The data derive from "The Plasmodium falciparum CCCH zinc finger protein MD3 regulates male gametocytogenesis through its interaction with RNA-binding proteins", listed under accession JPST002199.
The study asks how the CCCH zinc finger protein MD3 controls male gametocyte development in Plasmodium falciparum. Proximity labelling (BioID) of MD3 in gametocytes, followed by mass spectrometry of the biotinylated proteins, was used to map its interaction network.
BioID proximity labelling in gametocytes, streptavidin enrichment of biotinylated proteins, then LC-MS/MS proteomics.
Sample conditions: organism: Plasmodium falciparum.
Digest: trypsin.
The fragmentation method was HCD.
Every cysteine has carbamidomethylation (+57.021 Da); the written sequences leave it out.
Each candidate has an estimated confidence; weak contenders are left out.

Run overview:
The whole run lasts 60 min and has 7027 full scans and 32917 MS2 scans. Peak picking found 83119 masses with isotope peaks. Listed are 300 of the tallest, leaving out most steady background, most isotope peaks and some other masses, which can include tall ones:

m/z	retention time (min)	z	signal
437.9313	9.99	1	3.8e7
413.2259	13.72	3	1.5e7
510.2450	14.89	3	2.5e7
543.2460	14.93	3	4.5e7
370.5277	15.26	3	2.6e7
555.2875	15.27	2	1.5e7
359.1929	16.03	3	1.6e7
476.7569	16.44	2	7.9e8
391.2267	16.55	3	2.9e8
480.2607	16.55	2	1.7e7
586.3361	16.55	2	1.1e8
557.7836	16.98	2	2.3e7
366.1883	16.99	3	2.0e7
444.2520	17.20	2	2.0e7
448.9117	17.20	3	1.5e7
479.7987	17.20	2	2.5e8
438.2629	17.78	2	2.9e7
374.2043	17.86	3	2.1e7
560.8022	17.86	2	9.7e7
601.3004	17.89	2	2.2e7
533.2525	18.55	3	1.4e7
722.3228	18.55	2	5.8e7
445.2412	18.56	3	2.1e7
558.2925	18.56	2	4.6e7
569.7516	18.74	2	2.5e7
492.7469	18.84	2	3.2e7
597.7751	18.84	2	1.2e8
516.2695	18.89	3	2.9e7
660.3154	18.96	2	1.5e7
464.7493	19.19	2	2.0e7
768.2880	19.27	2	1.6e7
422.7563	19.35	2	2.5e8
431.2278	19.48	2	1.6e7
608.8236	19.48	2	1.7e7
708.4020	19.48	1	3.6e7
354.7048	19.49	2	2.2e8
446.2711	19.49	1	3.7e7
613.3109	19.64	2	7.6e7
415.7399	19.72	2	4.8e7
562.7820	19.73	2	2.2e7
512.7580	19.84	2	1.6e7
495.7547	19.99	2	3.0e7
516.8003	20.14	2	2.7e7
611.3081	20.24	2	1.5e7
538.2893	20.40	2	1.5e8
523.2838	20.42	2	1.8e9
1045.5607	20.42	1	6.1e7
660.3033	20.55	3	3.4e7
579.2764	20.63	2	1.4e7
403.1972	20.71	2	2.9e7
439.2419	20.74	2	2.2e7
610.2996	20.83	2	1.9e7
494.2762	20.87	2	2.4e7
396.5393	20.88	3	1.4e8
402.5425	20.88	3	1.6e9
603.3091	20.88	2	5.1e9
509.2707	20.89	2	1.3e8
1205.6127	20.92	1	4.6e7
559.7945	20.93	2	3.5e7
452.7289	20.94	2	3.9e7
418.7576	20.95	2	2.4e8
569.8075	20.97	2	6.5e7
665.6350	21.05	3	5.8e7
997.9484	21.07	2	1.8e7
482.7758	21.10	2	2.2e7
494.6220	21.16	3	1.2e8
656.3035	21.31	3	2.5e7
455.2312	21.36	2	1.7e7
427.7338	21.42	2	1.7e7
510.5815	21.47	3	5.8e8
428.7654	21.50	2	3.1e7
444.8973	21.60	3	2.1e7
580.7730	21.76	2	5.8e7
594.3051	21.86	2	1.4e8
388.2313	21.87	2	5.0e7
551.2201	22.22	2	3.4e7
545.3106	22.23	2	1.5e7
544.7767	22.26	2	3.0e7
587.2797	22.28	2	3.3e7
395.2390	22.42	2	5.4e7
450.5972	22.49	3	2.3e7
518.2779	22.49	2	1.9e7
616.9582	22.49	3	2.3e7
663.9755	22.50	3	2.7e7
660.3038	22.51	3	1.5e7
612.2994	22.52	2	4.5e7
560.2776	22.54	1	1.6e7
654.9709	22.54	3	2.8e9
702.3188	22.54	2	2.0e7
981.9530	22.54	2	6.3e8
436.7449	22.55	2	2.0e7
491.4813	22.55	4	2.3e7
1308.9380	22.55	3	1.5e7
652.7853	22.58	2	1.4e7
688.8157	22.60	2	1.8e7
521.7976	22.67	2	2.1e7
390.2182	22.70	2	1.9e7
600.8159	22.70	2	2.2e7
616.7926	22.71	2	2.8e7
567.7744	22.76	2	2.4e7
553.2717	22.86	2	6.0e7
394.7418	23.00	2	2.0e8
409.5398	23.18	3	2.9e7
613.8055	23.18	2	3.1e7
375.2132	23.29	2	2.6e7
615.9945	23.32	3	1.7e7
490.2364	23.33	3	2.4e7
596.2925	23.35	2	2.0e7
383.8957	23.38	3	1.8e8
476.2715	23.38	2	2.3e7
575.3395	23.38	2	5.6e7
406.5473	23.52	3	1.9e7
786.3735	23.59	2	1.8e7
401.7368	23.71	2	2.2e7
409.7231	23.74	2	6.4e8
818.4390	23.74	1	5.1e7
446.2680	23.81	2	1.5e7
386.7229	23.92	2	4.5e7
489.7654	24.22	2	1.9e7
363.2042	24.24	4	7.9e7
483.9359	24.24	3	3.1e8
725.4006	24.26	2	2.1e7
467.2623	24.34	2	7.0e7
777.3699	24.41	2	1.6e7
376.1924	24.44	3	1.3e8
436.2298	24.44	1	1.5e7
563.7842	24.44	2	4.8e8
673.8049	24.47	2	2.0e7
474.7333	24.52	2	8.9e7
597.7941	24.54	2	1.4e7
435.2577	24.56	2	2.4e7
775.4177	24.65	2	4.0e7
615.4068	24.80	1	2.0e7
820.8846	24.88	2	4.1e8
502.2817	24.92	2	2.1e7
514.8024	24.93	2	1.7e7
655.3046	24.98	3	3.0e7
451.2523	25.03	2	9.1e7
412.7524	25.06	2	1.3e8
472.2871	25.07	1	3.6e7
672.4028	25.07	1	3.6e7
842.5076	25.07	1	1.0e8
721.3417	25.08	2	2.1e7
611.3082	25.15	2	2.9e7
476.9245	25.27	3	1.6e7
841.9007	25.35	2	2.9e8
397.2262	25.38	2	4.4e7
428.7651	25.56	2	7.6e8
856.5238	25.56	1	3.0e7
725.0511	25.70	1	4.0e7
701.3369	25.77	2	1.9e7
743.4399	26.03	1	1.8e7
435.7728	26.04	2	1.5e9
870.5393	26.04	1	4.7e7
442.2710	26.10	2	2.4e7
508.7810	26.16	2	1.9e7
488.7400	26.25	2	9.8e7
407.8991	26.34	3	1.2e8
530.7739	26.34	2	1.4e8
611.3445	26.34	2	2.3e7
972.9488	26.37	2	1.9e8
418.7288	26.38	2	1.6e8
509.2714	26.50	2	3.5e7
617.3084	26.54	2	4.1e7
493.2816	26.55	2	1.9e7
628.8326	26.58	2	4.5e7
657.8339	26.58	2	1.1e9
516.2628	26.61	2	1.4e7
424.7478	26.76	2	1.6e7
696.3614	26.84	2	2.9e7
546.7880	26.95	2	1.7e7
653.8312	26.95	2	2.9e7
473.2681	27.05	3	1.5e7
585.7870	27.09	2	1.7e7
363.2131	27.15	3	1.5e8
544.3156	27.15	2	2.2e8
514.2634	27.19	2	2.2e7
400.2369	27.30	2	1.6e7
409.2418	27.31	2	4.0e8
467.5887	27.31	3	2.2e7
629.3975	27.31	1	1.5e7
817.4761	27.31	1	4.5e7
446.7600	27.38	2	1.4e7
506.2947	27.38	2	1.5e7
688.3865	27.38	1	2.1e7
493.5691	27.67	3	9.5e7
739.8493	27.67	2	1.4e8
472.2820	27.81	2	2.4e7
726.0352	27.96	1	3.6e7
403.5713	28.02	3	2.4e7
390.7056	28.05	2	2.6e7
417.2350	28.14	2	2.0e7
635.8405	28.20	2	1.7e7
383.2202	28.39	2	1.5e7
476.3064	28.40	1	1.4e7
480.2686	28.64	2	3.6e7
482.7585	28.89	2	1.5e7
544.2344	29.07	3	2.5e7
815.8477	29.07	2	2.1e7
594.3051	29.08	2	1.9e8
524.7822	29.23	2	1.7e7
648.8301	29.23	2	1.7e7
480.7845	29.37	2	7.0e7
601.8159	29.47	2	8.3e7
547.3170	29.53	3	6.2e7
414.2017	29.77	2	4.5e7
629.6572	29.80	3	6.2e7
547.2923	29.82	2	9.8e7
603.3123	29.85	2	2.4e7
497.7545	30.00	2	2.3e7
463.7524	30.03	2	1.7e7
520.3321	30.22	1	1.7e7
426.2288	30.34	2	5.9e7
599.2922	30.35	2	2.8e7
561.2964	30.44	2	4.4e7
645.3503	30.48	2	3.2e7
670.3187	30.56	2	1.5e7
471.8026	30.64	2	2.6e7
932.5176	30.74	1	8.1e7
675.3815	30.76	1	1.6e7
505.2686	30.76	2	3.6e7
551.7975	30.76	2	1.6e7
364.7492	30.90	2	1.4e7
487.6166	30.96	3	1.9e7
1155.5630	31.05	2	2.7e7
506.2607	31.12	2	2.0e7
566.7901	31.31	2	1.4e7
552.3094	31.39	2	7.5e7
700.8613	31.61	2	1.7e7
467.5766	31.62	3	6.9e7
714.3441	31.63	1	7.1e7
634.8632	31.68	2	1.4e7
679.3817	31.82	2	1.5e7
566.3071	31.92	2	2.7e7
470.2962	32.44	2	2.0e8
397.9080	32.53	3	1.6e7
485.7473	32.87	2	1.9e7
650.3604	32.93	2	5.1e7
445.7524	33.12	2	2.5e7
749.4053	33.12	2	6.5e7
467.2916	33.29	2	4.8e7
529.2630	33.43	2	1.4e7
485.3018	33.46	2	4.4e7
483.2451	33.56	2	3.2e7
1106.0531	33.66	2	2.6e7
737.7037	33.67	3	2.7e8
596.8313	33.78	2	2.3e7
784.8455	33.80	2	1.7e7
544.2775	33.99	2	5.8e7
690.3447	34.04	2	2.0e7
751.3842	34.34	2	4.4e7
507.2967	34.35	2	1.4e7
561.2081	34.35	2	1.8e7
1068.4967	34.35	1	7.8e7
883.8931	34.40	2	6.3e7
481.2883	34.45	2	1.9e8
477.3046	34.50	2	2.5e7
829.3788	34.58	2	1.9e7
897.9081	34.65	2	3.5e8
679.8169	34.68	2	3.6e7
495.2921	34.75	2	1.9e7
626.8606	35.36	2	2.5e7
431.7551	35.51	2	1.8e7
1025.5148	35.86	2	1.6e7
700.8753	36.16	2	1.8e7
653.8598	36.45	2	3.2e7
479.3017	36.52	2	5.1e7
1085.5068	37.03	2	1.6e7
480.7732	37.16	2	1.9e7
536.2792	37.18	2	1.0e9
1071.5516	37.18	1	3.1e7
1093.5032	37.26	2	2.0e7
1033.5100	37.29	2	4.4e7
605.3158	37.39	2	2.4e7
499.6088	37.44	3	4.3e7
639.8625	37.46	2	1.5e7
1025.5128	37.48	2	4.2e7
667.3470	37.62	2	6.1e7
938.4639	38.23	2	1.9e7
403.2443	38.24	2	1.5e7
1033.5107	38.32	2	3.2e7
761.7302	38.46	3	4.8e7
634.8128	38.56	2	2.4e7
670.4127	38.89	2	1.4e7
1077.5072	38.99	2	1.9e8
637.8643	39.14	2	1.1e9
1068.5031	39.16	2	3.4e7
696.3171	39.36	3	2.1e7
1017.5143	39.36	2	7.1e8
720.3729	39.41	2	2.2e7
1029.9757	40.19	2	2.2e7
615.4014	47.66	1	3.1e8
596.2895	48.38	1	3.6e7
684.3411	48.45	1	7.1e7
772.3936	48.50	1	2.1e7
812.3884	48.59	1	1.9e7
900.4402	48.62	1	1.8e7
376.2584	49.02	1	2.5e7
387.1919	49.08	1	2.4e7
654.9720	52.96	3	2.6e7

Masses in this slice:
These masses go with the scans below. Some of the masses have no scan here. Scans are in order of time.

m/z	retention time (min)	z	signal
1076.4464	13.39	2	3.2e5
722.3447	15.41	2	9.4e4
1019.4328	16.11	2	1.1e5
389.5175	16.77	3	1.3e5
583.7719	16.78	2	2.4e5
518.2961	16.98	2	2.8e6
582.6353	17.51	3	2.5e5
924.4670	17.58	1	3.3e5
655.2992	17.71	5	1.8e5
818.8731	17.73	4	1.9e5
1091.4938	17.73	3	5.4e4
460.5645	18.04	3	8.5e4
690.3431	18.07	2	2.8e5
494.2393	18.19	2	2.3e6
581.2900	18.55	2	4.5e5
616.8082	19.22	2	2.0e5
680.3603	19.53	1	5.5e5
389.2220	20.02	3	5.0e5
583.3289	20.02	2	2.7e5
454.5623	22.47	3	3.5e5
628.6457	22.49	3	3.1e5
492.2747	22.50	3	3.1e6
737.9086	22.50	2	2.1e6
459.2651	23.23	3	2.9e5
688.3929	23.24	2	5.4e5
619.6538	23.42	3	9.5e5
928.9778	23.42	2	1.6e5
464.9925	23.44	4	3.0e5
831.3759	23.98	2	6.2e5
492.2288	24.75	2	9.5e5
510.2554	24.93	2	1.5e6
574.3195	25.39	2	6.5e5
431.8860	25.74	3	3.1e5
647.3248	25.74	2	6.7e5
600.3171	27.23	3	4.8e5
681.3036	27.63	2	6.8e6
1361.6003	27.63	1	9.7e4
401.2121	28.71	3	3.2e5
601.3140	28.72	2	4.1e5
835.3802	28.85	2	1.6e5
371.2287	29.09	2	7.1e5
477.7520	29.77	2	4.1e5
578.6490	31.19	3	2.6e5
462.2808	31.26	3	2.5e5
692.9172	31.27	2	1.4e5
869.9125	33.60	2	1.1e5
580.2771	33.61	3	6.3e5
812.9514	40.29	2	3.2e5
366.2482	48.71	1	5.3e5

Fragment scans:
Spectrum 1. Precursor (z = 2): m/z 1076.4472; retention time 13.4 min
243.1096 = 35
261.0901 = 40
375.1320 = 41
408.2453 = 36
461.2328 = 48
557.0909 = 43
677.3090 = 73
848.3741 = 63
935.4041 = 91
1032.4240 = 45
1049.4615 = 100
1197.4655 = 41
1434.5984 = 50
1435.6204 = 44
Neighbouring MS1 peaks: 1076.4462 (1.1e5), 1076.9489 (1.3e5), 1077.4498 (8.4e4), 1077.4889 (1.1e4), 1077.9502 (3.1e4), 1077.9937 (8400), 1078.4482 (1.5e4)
Peptide: MENQNTGNDVNSGNSENAEK (probable)
Fragment matches: 461.2328 = y4, 677.3090 = y6, 848.3741 = y8, 935.4041 = y9, 1434.5984 = y14, 261.0901 = b2, 375.1320 = b3, 1032.4240 = y10-NH3, 243.1096 = internal-NQ

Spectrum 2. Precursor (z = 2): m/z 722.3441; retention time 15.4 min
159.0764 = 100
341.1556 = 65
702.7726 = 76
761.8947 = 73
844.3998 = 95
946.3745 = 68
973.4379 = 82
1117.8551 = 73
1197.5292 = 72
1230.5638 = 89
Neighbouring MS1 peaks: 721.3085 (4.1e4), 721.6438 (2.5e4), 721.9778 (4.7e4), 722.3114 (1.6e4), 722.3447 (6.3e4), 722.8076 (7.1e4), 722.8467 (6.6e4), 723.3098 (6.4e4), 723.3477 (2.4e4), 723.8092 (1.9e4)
Peptide: VNGSIESNQPNER (probable)
Fragment matches: 844.3998 = y7, 973.4379 = y8, 1230.5638 = y11

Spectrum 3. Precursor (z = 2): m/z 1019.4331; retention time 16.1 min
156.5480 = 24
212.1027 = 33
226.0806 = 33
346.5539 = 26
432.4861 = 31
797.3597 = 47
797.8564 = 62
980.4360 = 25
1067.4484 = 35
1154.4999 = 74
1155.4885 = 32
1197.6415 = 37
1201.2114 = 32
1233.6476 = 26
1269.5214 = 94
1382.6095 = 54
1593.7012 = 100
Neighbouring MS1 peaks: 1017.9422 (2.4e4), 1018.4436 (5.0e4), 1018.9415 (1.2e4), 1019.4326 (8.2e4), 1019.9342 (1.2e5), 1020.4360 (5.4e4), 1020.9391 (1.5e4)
Peptide: ENSNPNLDSSENSSESATR (probable)
Fragment matches: 980.4360 = y9, 1067.4484 = y10, 1154.4999 = y11, 1269.5214 = y12, 1382.6095 = y13, 1593.7012 = y15, 797.3597 = y15²⁺, 226.0806 = b2-H2O, 212.1027 = internal-NP, 797.8564 = y15²⁺ M+1

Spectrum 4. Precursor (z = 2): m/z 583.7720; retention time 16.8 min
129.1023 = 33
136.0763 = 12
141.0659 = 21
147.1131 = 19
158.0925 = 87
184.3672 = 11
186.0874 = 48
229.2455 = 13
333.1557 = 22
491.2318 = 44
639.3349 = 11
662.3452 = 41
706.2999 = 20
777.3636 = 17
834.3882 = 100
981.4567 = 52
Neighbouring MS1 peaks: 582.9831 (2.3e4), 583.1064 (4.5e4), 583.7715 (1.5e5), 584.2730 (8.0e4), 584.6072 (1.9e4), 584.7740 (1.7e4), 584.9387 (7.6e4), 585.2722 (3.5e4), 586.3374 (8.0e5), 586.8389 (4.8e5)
Peptide: NAFGDMNNRK (confident)
Fragment matches: 147.1131 = y1, 662.3452 = y5, 777.3636 = y6, 834.3882 = y7, 981.4567 = y8, 491.2318 = y8²⁺, 186.0874 = b2, 333.1557 = b3, 129.1023 = y1-H2O, 158.0925 = a2

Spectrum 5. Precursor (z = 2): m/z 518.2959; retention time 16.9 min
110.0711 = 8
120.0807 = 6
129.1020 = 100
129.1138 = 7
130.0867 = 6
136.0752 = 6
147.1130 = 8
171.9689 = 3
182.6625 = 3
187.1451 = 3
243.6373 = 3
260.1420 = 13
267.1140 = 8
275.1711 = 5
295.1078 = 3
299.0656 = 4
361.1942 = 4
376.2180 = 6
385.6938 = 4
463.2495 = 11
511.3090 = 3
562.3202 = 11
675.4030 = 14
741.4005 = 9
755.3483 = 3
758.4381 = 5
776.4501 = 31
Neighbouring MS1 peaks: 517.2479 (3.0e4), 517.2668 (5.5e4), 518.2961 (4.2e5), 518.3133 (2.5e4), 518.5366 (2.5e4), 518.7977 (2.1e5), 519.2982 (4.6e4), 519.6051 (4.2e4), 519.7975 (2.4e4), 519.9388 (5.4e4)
Peptide: MKTIVSTQK (confident)
Fragment matches: 147.1130 = y1, 275.1711 = y2, 376.2180 = y3, 463.2495 = y4, 562.3202 = y5, 675.4030 = y6, 776.4501 = y7, 260.1420 = b2, 361.1942 = b3, 129.1020 = y1-H2O, 130.0867 = y1-NH3, 758.4381 = y7-H2O

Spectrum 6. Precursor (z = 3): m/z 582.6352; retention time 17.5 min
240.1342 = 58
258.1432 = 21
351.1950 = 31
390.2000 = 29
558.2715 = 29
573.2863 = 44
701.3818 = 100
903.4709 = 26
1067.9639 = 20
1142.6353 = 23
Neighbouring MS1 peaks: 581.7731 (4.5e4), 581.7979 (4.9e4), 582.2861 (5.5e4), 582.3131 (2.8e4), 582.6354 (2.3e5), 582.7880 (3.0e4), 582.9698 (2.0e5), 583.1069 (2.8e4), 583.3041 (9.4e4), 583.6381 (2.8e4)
Peptide: EKLDDNKTTPTLNEK (probable)
Fragment matches: 390.2000 = y3, 701.3818 = y6, 351.1950 = y6²⁺, 903.4709 = y8, 258.1432 = b2, 240.1342 = b2-H2O

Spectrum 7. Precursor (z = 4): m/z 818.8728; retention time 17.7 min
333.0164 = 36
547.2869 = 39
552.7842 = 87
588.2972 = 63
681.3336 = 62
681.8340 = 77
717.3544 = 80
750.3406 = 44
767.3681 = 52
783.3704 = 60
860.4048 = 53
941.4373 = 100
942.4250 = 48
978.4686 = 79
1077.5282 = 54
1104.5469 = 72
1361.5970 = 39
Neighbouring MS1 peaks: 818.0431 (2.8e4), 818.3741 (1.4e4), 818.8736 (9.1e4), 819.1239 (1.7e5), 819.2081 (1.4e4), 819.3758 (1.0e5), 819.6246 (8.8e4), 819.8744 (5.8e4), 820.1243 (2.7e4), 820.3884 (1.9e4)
Peptide: AERPAEETGPQEEEGETAGEAPVSHHAATER (probable)
Fragment matches: 547.2869 = y5, 1104.5469 = y10, 552.7842 = y10²⁺, 588.2972 = y11²⁺, 681.3336 = y13²⁺, 767.3681 = y15²⁺, 860.4048 = y17²⁺, 783.3704 = b7, 941.4373 = b9, 681.8340 = y13²⁺ M+1

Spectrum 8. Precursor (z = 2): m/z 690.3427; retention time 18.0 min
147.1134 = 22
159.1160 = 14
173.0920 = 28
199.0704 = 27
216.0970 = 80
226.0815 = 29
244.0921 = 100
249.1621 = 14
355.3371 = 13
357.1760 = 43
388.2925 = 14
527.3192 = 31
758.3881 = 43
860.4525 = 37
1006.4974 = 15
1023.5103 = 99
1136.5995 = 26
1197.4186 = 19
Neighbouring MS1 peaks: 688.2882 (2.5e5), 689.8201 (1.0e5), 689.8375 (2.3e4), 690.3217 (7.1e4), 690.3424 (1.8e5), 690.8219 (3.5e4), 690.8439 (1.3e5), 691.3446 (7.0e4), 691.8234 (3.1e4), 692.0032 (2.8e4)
Peptide: NEIYENNDLKK (confident)
Fragment matches: 147.1134 = y1, 388.2925 = y3, 860.4525 = y7, 1023.5103 = y8, 1136.5995 = y9, 244.0921 = b2, 357.1760 = b3, 1006.4974 = y8-NH3, 226.0815 = b2-H2O, 216.0970 = a2

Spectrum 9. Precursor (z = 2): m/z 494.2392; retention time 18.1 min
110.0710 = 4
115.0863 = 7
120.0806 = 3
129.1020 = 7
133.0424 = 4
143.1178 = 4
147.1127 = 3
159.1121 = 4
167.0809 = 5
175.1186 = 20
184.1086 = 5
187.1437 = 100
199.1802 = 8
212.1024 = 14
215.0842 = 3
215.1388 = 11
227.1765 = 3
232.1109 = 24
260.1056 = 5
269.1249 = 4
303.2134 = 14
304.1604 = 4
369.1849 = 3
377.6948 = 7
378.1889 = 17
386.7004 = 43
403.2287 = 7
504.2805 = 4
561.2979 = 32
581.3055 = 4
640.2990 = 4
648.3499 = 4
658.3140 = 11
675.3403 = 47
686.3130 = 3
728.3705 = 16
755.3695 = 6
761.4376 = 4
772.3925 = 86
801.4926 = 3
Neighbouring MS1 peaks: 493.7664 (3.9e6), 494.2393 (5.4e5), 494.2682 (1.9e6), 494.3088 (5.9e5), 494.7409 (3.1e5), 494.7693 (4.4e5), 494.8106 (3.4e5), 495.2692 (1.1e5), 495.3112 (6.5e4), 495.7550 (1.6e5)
Peptide: CVFYDKR (probable)
Fragment matches: 175.1186 = y1, 303.2134 = y2, 581.3055 = y4, 728.3705 = y5, 260.1056 = b2, 133.0424 = a1, 232.1109 = a2, 120.0806 = Imm-F

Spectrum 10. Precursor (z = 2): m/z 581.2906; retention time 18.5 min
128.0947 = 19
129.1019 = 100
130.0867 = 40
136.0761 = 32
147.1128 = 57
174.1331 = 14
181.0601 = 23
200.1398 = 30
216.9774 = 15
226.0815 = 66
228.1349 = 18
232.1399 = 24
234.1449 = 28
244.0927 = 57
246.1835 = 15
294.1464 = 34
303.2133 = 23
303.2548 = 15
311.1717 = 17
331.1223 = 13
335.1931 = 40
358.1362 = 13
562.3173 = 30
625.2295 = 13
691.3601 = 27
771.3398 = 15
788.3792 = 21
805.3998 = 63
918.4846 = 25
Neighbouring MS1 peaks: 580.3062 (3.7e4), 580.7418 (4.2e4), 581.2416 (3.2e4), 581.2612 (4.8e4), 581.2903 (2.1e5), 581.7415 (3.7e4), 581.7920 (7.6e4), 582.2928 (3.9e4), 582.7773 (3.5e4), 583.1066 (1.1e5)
Peptide: ENINENITSK (confident)
Fragment matches: 147.1128 = y1, 234.1449 = y2, 335.1931 = y3, 562.3173 = y5, 691.3601 = y6, 805.3998 = y7, 918.4846 = y8, 244.0927 = b2, 129.1019 = y1-H2O, 130.0867 = y1-NH3, 788.3792 = y7-NH3, 226.0815 = b2-H2O, 200.1398 = internal-NI-CO, 228.1349 = internal-NI, 358.1362 = internal-NEN

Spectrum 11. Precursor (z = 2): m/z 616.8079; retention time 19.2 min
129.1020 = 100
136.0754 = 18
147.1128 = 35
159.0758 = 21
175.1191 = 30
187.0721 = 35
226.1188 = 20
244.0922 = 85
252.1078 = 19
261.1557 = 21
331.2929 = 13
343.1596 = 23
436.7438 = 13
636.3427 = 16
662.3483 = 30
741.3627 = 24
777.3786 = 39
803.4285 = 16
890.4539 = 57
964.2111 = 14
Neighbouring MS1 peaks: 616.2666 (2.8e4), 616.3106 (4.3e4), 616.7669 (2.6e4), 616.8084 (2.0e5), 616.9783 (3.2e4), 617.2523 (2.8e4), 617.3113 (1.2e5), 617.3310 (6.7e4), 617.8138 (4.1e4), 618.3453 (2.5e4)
Peptide: DAGVIDSQSVNK (confident)
Fragment matches: 147.1128 = y1, 261.1557 = y2, 662.3483 = y6, 777.3786 = y7, 890.4539 = y8, 187.0721 = b2, 244.0922 = b3, 343.1596 = b4, 129.1020 = y1-H2O, 159.0758 = a2

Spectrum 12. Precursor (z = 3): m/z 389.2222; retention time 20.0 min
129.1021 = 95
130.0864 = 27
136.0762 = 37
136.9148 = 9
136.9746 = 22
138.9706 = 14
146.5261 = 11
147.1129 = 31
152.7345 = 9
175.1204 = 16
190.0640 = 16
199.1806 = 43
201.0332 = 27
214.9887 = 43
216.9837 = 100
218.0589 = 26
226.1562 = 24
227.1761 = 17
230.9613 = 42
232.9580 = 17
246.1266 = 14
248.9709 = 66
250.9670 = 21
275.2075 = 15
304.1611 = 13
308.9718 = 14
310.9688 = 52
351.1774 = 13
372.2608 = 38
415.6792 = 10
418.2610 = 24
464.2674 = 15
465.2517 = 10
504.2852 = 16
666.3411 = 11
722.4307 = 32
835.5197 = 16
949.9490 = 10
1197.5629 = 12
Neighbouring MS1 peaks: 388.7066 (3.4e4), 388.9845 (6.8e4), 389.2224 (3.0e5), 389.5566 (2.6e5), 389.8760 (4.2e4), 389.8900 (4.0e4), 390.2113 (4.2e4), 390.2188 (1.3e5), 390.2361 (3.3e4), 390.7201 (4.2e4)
Peptide: GCILNVHPKK (confident)
Fragment matches: 147.1129 = y1, 275.2075 = y2, 372.2608 = y3, 722.4307 = y6, 835.5197 = y7, 418.2610 = y7²⁺, 218.0589 = b2, 129.1021 = y1-H2O, 130.0864 = y1-NH3, 190.0640 = a2, 351.1774 = internal-NVH

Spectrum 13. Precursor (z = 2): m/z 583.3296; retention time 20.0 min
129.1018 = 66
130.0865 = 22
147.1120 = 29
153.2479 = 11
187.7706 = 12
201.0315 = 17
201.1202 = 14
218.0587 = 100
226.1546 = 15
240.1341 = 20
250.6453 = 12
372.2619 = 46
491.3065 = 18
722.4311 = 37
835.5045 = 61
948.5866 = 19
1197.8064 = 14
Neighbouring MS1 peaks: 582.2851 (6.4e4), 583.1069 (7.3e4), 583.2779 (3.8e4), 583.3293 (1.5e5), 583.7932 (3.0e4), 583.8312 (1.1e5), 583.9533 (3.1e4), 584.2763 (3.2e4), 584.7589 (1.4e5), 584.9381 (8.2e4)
The same neutral mass as scan 12, at another charge and at about the same time. Shared peaks include scan 12's b2, y1, y3, y6 and y7.
Peptide: GCILNVHPKK (confident)
Fragment matches: 147.1120 = y1, 372.2619 = y3, 722.4311 = y6, 835.5045 = y7, 948.5866 = y8, 218.0587 = b2, 129.1018 = y1-H2O, 130.0865 = y1-NH3, 491.3065 = y4-H2O, 226.1546 = internal-PK

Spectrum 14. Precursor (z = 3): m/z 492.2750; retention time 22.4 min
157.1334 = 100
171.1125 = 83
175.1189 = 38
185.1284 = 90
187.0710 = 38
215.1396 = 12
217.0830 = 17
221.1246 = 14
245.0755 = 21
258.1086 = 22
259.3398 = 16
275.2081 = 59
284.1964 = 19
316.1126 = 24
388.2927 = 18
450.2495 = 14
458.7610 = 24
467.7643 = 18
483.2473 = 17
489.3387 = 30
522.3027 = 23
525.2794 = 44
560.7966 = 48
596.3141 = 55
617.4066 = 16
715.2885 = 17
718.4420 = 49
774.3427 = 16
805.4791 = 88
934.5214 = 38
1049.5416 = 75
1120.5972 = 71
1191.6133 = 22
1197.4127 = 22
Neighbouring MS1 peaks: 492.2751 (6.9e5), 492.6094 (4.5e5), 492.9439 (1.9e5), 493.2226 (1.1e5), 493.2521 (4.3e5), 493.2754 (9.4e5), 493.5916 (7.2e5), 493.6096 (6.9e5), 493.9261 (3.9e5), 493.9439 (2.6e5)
Peptide: GILAADESTQTIKK (confident)
Fragment matches: 275.2081 = y2, 388.2927 = y3, 489.3387 = y4, 617.4066 = y5, 718.4420 = y6, 805.4791 = y7, 934.5214 = y8, 467.7643 = y8²⁺, 1049.5416 = y9, 525.2794 = y9²⁺, 1120.5972 = y10, 560.7966 = y10²⁺, 1191.6133 = y11, 596.3141 = y11²⁺, 171.1125 = b2, 284.1964 = b3, 458.7610 = y8-H2O²⁺, 157.1334 = internal-LA-CO, 185.1284 = internal-LA, 187.0710 = internal-AD, 215.1396 = internal-TI, 217.0830 = internal-ES, 245.0755 = internal-DE, 258.1086 = internal-AAD, 316.1126 = internal-ADE

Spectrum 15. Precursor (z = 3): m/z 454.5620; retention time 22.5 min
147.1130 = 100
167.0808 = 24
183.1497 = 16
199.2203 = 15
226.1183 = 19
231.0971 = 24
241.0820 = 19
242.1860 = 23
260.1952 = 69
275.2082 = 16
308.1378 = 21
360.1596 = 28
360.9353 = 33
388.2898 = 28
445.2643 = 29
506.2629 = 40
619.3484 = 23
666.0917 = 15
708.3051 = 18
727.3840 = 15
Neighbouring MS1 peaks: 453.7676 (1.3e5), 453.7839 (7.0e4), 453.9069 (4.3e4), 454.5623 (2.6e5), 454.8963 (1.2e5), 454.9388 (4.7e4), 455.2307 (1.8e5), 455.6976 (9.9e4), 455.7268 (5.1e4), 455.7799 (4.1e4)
Peptide: NKEDQQIMDIK (confident)
Fragment matches: 147.1130 = y1, 260.1952 = y2, 506.2629 = y4, 619.3484 = y5, 308.1378 = b5²⁺, 242.1860 = y2-H2O, 226.1183 = b2-NH3, 360.1596 = internal-IMD

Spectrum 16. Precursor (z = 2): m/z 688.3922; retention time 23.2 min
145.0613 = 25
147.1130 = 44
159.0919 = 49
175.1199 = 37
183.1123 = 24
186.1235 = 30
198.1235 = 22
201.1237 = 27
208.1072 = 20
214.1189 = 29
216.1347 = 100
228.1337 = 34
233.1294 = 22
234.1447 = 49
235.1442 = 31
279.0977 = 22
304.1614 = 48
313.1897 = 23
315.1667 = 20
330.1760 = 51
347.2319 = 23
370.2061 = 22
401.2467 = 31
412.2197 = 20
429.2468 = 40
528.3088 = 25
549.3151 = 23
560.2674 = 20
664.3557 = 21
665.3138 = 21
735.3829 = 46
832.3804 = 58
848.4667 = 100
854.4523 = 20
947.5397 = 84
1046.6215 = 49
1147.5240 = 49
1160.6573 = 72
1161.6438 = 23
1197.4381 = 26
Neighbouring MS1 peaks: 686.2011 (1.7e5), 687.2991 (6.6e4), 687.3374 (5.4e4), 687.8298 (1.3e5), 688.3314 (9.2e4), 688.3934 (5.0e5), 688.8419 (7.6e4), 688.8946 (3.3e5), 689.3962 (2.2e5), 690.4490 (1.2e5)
Peptide: SKNVVLADTTISK (confident)
Fragment matches: 147.1130 = y1, 234.1447 = y2, 347.2319 = y3, 549.3151 = y5, 664.3557 = y6, 735.3829 = y7, 848.4667 = y8, 947.5397 = y9, 1046.6215 = y10, 1160.6573 = y11, 216.1347 = b2, 330.1760 = b3, 429.2468 = b4, 528.3088 = b5, 198.1235 = b2-H2O, 412.2197 = b4-NH3, 183.1123 = internal-IS-H2O, 186.1235 = internal-NV-CO, 201.1237 = internal-IS, 214.1189 = internal-NV, 313.1897 = internal-NVV

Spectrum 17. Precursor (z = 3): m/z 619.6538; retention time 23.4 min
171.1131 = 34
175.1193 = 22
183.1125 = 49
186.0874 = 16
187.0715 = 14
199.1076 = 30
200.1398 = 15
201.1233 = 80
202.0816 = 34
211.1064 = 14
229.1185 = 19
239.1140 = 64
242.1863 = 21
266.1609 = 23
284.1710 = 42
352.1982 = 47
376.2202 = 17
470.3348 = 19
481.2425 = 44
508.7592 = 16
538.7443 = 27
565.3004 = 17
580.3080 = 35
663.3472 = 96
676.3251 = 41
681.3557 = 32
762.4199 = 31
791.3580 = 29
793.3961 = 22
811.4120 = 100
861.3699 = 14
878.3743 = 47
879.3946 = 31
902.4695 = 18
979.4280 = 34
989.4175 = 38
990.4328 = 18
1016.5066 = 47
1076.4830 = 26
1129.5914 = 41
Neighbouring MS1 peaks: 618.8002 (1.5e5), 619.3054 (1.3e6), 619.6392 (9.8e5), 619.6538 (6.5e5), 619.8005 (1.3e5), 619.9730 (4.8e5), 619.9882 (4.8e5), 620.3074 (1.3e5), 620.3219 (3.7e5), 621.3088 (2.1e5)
Peptide: EVANSNILNDQENIKR (probable)
Fragment matches: 175.1193 = y1, 902.4695 = y7, 1016.5066 = y8, 508.7592 = y8²⁺, 1129.5914 = y9, 565.3004 = y9²⁺, 229.1185 = b2, 200.1398 = y3-NH3²⁺, 211.1064 = b2-H2O, 201.1233 = a2

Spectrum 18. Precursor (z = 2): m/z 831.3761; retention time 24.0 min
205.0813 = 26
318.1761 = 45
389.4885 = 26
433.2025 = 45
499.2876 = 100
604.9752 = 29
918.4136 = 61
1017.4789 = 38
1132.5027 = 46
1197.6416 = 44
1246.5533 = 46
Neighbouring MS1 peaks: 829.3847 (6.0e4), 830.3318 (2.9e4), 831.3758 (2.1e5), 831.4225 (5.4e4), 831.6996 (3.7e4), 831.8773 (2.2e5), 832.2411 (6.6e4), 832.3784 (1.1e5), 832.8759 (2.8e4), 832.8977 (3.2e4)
Peptide: VGMQNDVEENLDNGK (probable)
Fragment matches: 318.1761 = y3, 433.2025 = y4, 918.4136 = y8, 1017.4789 = y9, 1132.5027 = y10, 1246.5533 = y11

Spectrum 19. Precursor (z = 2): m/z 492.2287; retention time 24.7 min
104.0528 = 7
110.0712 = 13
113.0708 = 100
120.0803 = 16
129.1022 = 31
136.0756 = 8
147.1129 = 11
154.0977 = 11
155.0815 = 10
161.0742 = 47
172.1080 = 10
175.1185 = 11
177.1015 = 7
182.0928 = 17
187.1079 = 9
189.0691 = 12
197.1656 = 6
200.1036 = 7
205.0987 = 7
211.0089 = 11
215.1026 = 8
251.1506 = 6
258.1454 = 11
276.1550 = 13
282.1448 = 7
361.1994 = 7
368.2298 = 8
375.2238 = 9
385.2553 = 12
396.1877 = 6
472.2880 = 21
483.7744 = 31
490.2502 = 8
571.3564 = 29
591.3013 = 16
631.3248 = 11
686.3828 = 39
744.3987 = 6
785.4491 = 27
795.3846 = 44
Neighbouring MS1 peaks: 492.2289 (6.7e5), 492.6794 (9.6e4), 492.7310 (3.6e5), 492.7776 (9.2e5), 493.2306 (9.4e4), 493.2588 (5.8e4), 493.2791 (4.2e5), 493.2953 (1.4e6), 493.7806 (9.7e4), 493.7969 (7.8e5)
Peptide: GMGFTDVEK (confident)
Fragment matches: 147.1129 = y1, 276.1550 = y2, 375.2238 = y3, 490.2502 = y4, 591.3013 = y5, 795.3846 = y7, 189.0691 = b2, 129.1022 = y1-H2O, 258.1454 = y2-H2O, 161.0742 = a2, 104.0528 = Imm-M, 120.0803 = Imm-F

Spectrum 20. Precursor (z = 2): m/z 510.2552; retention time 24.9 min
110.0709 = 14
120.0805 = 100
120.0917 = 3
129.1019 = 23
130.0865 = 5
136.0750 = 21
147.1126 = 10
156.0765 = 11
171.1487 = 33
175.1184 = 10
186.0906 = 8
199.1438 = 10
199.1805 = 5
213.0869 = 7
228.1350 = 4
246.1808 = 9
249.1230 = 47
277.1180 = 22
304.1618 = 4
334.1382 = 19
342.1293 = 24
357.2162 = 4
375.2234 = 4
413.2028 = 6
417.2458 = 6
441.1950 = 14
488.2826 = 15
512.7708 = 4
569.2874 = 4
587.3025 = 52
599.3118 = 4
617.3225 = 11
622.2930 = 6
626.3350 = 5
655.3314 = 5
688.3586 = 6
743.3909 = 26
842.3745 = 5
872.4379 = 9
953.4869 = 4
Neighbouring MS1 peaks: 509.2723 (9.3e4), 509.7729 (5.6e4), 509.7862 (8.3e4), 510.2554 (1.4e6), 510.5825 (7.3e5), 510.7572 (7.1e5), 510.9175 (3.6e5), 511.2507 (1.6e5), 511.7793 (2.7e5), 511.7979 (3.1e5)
Peptide: FEGVPDEVK (confident)
Fragment matches: 147.1126 = y1, 246.1808 = y2, 375.2234 = y3, 587.3025 = y5, 743.3909 = y7, 872.4379 = y8, 277.1180 = b2, 334.1382 = b3, 129.1019 = y1-H2O, 130.0865 = y1-NH3, 357.2162 = y3-H2O, 569.2874 = y5-H2O, 249.1230 = a2, 213.0869 = internal-PD, 342.1293 = internal-PDE, 441.1950 = internal-VPDE, 120.0805 = Imm-F

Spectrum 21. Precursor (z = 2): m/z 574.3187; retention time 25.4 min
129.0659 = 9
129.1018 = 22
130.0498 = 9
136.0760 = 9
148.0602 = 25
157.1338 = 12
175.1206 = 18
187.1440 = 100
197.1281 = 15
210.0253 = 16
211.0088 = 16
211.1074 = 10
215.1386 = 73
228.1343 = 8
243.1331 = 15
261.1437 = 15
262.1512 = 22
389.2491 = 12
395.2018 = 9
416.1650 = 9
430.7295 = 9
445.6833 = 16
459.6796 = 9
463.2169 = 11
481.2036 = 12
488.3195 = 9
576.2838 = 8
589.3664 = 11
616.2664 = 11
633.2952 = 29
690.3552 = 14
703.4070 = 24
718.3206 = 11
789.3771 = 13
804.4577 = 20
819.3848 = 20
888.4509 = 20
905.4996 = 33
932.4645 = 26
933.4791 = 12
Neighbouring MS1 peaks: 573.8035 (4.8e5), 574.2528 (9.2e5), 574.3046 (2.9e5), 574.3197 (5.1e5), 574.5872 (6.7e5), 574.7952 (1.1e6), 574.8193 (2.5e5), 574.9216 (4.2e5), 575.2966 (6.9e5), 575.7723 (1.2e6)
Peptide: ELTTNTVTLR (confident)
Fragment matches: 175.1206 = y1, 389.2491 = y3, 488.3195 = y4, 589.3664 = y5, 703.4070 = y6, 804.4577 = y7, 905.4996 = y8, 243.1331 = b2, 215.1386 = a2

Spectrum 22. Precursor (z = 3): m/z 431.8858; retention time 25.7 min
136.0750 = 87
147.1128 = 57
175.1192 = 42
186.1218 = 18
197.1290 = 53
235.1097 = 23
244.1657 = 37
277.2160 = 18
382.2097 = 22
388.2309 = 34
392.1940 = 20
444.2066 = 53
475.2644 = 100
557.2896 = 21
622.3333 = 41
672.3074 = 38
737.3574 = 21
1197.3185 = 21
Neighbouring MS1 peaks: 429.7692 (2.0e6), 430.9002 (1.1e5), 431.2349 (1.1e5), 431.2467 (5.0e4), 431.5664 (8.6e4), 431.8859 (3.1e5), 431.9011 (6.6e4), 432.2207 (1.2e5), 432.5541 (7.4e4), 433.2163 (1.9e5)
Peptide: KEDALDFSNVR (confident)
Fragment matches: 175.1192 = y1, 388.2309 = y3, 475.2644 = y4, 622.3333 = y5, 737.3574 = y6, 444.2066 = b4, 557.2896 = b5, 672.3074 = b6, 235.1097 = internal-FS

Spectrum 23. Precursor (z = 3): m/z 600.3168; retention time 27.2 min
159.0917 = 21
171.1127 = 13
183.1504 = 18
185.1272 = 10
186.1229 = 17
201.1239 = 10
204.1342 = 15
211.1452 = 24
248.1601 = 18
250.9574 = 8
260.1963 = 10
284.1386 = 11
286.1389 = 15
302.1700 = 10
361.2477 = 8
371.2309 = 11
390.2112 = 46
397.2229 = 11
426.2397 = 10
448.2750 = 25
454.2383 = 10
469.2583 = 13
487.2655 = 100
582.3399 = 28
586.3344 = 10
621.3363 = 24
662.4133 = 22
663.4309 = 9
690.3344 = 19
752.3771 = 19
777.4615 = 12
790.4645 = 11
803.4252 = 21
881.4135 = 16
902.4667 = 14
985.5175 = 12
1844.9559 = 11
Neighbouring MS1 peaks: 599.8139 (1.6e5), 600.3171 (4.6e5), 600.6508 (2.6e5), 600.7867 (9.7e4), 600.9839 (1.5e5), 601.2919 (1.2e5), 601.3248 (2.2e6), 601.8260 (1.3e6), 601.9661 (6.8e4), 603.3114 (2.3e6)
Peptide: VAIHEAMEQQTISITK (confident)
Fragment matches: 248.1601 = y2, 361.2477 = y3, 448.2750 = y4, 662.4133 = y6, 790.4645 = y7, 171.1127 = b2, 621.3363 = b6, 752.3771 = b7, 881.4135 = b8, 302.1700 = b6-H2O²⁺

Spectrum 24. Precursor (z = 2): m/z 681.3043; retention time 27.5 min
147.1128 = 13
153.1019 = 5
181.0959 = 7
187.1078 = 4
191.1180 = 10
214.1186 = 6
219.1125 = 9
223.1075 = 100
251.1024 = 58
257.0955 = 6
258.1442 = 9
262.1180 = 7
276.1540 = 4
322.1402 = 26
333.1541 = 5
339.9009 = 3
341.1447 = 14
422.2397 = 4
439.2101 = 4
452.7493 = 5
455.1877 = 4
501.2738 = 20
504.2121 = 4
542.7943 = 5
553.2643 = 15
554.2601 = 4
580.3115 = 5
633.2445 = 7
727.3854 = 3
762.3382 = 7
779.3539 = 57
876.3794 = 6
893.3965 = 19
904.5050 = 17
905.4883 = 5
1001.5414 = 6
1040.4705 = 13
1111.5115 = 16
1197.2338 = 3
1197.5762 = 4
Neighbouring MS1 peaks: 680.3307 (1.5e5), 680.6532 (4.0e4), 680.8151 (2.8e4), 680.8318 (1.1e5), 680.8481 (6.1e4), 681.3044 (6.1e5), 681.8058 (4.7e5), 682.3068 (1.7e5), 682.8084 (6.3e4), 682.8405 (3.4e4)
Peptide: SYAFNPENYEK (confident)
Fragment matches: 147.1128 = y1, 276.1540 = y2, 439.2101 = y3, 553.2643 = y4, 779.3539 = y6, 893.3965 = y7, 1040.4705 = y8, 1111.5115 = y9, 251.1024 = b2, 322.1402 = b3, 258.1442 = y2-H2O, 762.3382 = y6-NH3, 876.3794 = y7-NH3, 223.1075 = a2, 191.1180 = internal-AF-CO, 219.1125 = internal-AF, 262.1180 = internal-FN, 333.1541 = internal-AFN, 341.1447 = internal-NPE, 455.1877 = internal-NPEN, 504.2121 = internal-PENY

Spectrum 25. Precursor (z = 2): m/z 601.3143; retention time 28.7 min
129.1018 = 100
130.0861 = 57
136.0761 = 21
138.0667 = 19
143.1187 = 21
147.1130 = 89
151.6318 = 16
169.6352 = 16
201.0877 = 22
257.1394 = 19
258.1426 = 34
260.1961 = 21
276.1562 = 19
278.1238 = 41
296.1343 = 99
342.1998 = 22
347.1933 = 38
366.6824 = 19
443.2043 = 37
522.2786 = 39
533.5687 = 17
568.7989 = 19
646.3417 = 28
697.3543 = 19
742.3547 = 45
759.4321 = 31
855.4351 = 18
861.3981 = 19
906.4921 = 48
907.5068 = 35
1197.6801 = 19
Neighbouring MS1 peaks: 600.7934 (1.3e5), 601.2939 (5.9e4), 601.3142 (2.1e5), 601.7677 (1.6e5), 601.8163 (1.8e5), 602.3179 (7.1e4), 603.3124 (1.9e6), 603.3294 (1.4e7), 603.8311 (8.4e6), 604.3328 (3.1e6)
Peptide: SAHFLDAIAEK (confident)
Fragment matches: 147.1130 = y1, 276.1562 = y2, 347.1933 = y3, 646.3417 = y6, 759.4321 = y7, 906.4921 = y8, 522.2786 = y9²⁺, 296.1343 = b3, 443.2043 = b4, 742.3547 = b7, 855.4351 = b8, 129.1018 = y1-H2O, 130.0861 = y1-NH3, 258.1426 = y2-H2O, 278.1238 = b3-H2O, 201.0877 = internal-AE

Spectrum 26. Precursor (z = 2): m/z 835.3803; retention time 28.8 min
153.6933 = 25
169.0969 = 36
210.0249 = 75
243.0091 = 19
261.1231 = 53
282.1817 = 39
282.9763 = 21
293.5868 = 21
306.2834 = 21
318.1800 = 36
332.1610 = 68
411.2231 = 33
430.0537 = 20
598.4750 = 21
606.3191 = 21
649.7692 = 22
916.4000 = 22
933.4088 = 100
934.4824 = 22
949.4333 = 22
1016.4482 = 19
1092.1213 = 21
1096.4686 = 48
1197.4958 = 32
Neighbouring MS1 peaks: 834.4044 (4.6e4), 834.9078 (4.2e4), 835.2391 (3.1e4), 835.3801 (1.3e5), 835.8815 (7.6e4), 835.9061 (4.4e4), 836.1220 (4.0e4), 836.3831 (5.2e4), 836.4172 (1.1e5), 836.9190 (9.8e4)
Peptide: YPAIEYPGSEMNNGK (probable)
Fragment matches: 318.1800 = y3, 933.4088 = y9, 1096.4686 = y10, 261.1231 = b2, 332.1610 = b3, 169.0969 = internal-PA, 282.1817 = internal-PAI, 411.2231 = internal-PAIE

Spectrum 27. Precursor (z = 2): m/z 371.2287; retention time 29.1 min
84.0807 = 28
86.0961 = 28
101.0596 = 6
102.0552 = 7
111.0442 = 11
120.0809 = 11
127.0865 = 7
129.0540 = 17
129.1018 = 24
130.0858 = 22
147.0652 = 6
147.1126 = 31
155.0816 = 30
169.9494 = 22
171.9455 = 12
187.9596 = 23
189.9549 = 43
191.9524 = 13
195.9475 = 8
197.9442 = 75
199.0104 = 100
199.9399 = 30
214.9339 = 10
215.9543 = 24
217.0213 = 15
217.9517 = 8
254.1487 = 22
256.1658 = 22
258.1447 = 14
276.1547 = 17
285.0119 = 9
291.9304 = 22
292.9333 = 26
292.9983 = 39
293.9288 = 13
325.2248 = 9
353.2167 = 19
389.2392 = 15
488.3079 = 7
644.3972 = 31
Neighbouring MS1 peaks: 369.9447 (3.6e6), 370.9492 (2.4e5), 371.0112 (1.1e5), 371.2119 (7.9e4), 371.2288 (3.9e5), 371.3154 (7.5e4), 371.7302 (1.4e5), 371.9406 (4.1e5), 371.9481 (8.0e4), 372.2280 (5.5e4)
Peptide: PGVVIEK (confident)
Fragment matches: 147.1126 = y1, 276.1547 = y2, 389.2392 = y3, 488.3079 = y4, 644.3972 = y6, 155.0816 = b2, 254.1487 = b3, 353.2167 = b4, 129.1018 = y1-H2O, 130.0858 = y1-NH3, 258.1447 = y2-H2O, 127.0865 = a2, 325.2248 = a4, 256.1658 = internal-GVV, 84.0807 = Imm-K-NH3, 86.0961 = Imm-L/I, 102.0552 = Imm-E

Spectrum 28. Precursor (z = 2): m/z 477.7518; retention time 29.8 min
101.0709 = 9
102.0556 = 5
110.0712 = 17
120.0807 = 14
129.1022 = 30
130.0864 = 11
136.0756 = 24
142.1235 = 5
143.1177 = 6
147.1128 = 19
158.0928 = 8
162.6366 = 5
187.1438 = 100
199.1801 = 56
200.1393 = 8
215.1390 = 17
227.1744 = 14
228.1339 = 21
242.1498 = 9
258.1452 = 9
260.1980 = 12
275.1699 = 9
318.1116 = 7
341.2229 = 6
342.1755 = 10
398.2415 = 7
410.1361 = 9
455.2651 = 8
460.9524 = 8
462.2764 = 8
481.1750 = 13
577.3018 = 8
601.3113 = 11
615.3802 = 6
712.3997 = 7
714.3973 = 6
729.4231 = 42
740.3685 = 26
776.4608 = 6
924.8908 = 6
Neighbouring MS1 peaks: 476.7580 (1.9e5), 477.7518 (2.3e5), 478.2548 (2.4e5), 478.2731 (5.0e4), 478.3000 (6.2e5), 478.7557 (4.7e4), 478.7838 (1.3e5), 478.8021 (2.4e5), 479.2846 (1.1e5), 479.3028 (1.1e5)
Peptide: TLYDMAIK (confident)
Fragment matches: 147.1128 = y1, 260.1980 = y2, 462.2764 = y4, 577.3018 = y5, 740.3685 = y6, 215.1390 = b2, 129.1022 = y1-H2O, 130.0864 = y1-NH3, 187.1438 = a2, 318.1116 = internal-DMA, 410.1361 = internal-YDM, 481.1750 = internal-YDMA, 136.0756 = Imm-Y

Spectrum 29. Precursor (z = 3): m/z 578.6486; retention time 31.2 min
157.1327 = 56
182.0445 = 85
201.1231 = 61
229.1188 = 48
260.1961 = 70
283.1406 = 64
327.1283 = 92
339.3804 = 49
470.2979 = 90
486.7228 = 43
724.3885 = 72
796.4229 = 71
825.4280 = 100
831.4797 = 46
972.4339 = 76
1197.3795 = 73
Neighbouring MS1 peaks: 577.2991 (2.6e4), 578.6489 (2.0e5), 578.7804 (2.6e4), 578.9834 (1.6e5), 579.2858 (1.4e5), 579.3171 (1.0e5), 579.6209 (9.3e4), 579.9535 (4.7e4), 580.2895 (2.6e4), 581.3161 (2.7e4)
Peptide: VEKIPGGDITDSYVLK (probable)
Fragment matches: 260.1961 = y2, 724.3885 = y6, 825.4280 = y7, 229.1188 = b2, 470.2979 = b4, 796.4229 = b8, 201.1231 = a2, 327.1283 = internal-PGGD

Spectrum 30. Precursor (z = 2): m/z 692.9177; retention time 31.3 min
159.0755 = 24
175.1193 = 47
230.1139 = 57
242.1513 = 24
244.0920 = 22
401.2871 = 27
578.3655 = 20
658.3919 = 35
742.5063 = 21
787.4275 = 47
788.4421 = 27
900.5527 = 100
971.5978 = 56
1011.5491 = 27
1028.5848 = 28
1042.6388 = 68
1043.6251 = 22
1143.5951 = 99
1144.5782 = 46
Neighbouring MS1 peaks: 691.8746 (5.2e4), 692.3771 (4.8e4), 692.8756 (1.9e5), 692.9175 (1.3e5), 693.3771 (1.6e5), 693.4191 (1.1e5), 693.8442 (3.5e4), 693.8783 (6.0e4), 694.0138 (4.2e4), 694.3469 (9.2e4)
Peptide: SAALAAGTIAAIAKR (confident)
Fragment matches: 175.1193 = y1, 900.5527 = y9, 971.5978 = y10, 1042.6388 = y11, 578.3655 = y12²⁺, 159.0755 = b2, 230.1139 = b3
Further peaks fit a co-eluting peptide: IQDQLEEQLIR (2+), giving 242.1513 = b2, 401.2871 = y3, 658.3919 = y5, 787.4275 = y6, 1143.5951 = y9

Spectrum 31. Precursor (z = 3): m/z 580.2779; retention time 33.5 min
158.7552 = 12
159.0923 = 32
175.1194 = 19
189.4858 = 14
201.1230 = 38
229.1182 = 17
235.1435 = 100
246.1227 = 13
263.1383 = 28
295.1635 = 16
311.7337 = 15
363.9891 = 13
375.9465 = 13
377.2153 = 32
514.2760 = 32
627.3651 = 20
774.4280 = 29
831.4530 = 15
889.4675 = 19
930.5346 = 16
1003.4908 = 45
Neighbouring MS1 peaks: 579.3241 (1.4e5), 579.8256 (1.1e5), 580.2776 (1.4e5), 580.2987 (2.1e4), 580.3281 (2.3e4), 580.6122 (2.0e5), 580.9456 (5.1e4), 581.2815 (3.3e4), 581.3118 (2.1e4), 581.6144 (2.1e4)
Peptide: VYAESWNDFIHTTR (confident)
Fragment matches: 175.1194 = y1, 377.2153 = y3, 514.2760 = y4, 627.3651 = y5, 774.4280 = y6, 889.4675 = y7, 1003.4908 = y8, 263.1383 = b2, 235.1435 = a2, 159.0923 = Imm-W

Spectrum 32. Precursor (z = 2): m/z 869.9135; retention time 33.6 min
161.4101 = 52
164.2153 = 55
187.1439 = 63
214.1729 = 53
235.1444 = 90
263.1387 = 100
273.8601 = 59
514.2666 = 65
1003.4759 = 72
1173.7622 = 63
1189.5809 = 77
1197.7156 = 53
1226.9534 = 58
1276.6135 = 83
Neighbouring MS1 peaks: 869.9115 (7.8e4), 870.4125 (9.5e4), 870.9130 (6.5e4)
Same neutral mass as scan 31, in a different charge state and at about the same time. Shared peaks include scan 31's b2, y4 and y8.
Peptide: VYAESWNDFIHTTR (probable)
Fragment matches: 514.2666 = y4, 1003.4759 = y8, 1189.5809 = y9, 1276.6135 = y10, 263.1387 = b2, 235.1444 = a2

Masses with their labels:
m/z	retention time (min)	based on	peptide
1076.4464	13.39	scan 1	MENQNTGNDVNSGNSENAEK
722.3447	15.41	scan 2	VNGSIESNQPNER
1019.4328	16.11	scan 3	ENSNPNLDSSENSSESATR
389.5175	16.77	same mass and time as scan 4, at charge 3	NAFGDMNNRK
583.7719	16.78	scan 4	NAFGDMNNRK
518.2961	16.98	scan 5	MKTIVSTQK
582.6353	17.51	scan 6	EKLDDNKTTPTLNEK
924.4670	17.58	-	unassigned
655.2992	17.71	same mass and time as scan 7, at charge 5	AERPAEETGPQEEEGETAGEAPVSHHAATER
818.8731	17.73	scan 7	AERPAEETGPQEEEGETAGEAPVSHHAATER
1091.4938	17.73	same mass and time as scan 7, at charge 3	AERPAEETGPQEEEGETAGEAPVSHHAATER
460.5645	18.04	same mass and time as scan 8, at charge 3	NEIYENNDLKK
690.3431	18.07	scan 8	NEIYENNDLKK
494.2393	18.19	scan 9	CVFYDKR
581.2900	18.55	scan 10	ENINENITSK
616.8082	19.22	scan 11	DAGVIDSQSVNK
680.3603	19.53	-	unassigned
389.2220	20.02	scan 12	GCILNVHPKK
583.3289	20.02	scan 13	GCILNVHPKK
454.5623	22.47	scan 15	NKEDQQIMDIK
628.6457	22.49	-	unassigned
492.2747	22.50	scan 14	GILAADESTQTIKK
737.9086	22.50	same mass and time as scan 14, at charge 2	GILAADESTQTIKK
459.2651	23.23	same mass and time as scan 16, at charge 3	SKNVVLADTTISK
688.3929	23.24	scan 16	SKNVVLADTTISK
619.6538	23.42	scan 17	EVANSNILNDQENIKR
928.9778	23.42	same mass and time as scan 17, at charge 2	EVANSNILNDQENIKR
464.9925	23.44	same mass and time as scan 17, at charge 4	EVANSNILNDQENIKR
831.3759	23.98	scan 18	VGMQNDVEENLDNGK
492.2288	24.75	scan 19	GMGFTDVEK
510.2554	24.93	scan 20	FEGVPDEVK
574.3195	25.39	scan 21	ELTTNTVTLR
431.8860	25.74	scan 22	KEDALDFSNVR
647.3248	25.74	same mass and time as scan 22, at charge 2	KEDALDFSNVR
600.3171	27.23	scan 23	VAIHEAMEQQTISITK
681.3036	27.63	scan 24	SYAFNPENYEK
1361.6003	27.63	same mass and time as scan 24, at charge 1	SYAFNPENYEK
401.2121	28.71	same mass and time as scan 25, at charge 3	SAHFLDAIAEK
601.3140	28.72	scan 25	SAHFLDAIAEK
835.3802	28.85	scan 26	YPAIEYPGSEMNNGK
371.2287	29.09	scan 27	PGVVIEK
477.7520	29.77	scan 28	TLYDMAIK
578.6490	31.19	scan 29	VEKIPGGDITDSYVLK
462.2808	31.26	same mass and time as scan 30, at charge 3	SAALAAGTIAAIAKR
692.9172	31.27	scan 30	SAALAAGTIAAIAKR
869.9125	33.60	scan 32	VYAESWNDFIHTTR
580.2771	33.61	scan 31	VYAESWNDFIHTTR
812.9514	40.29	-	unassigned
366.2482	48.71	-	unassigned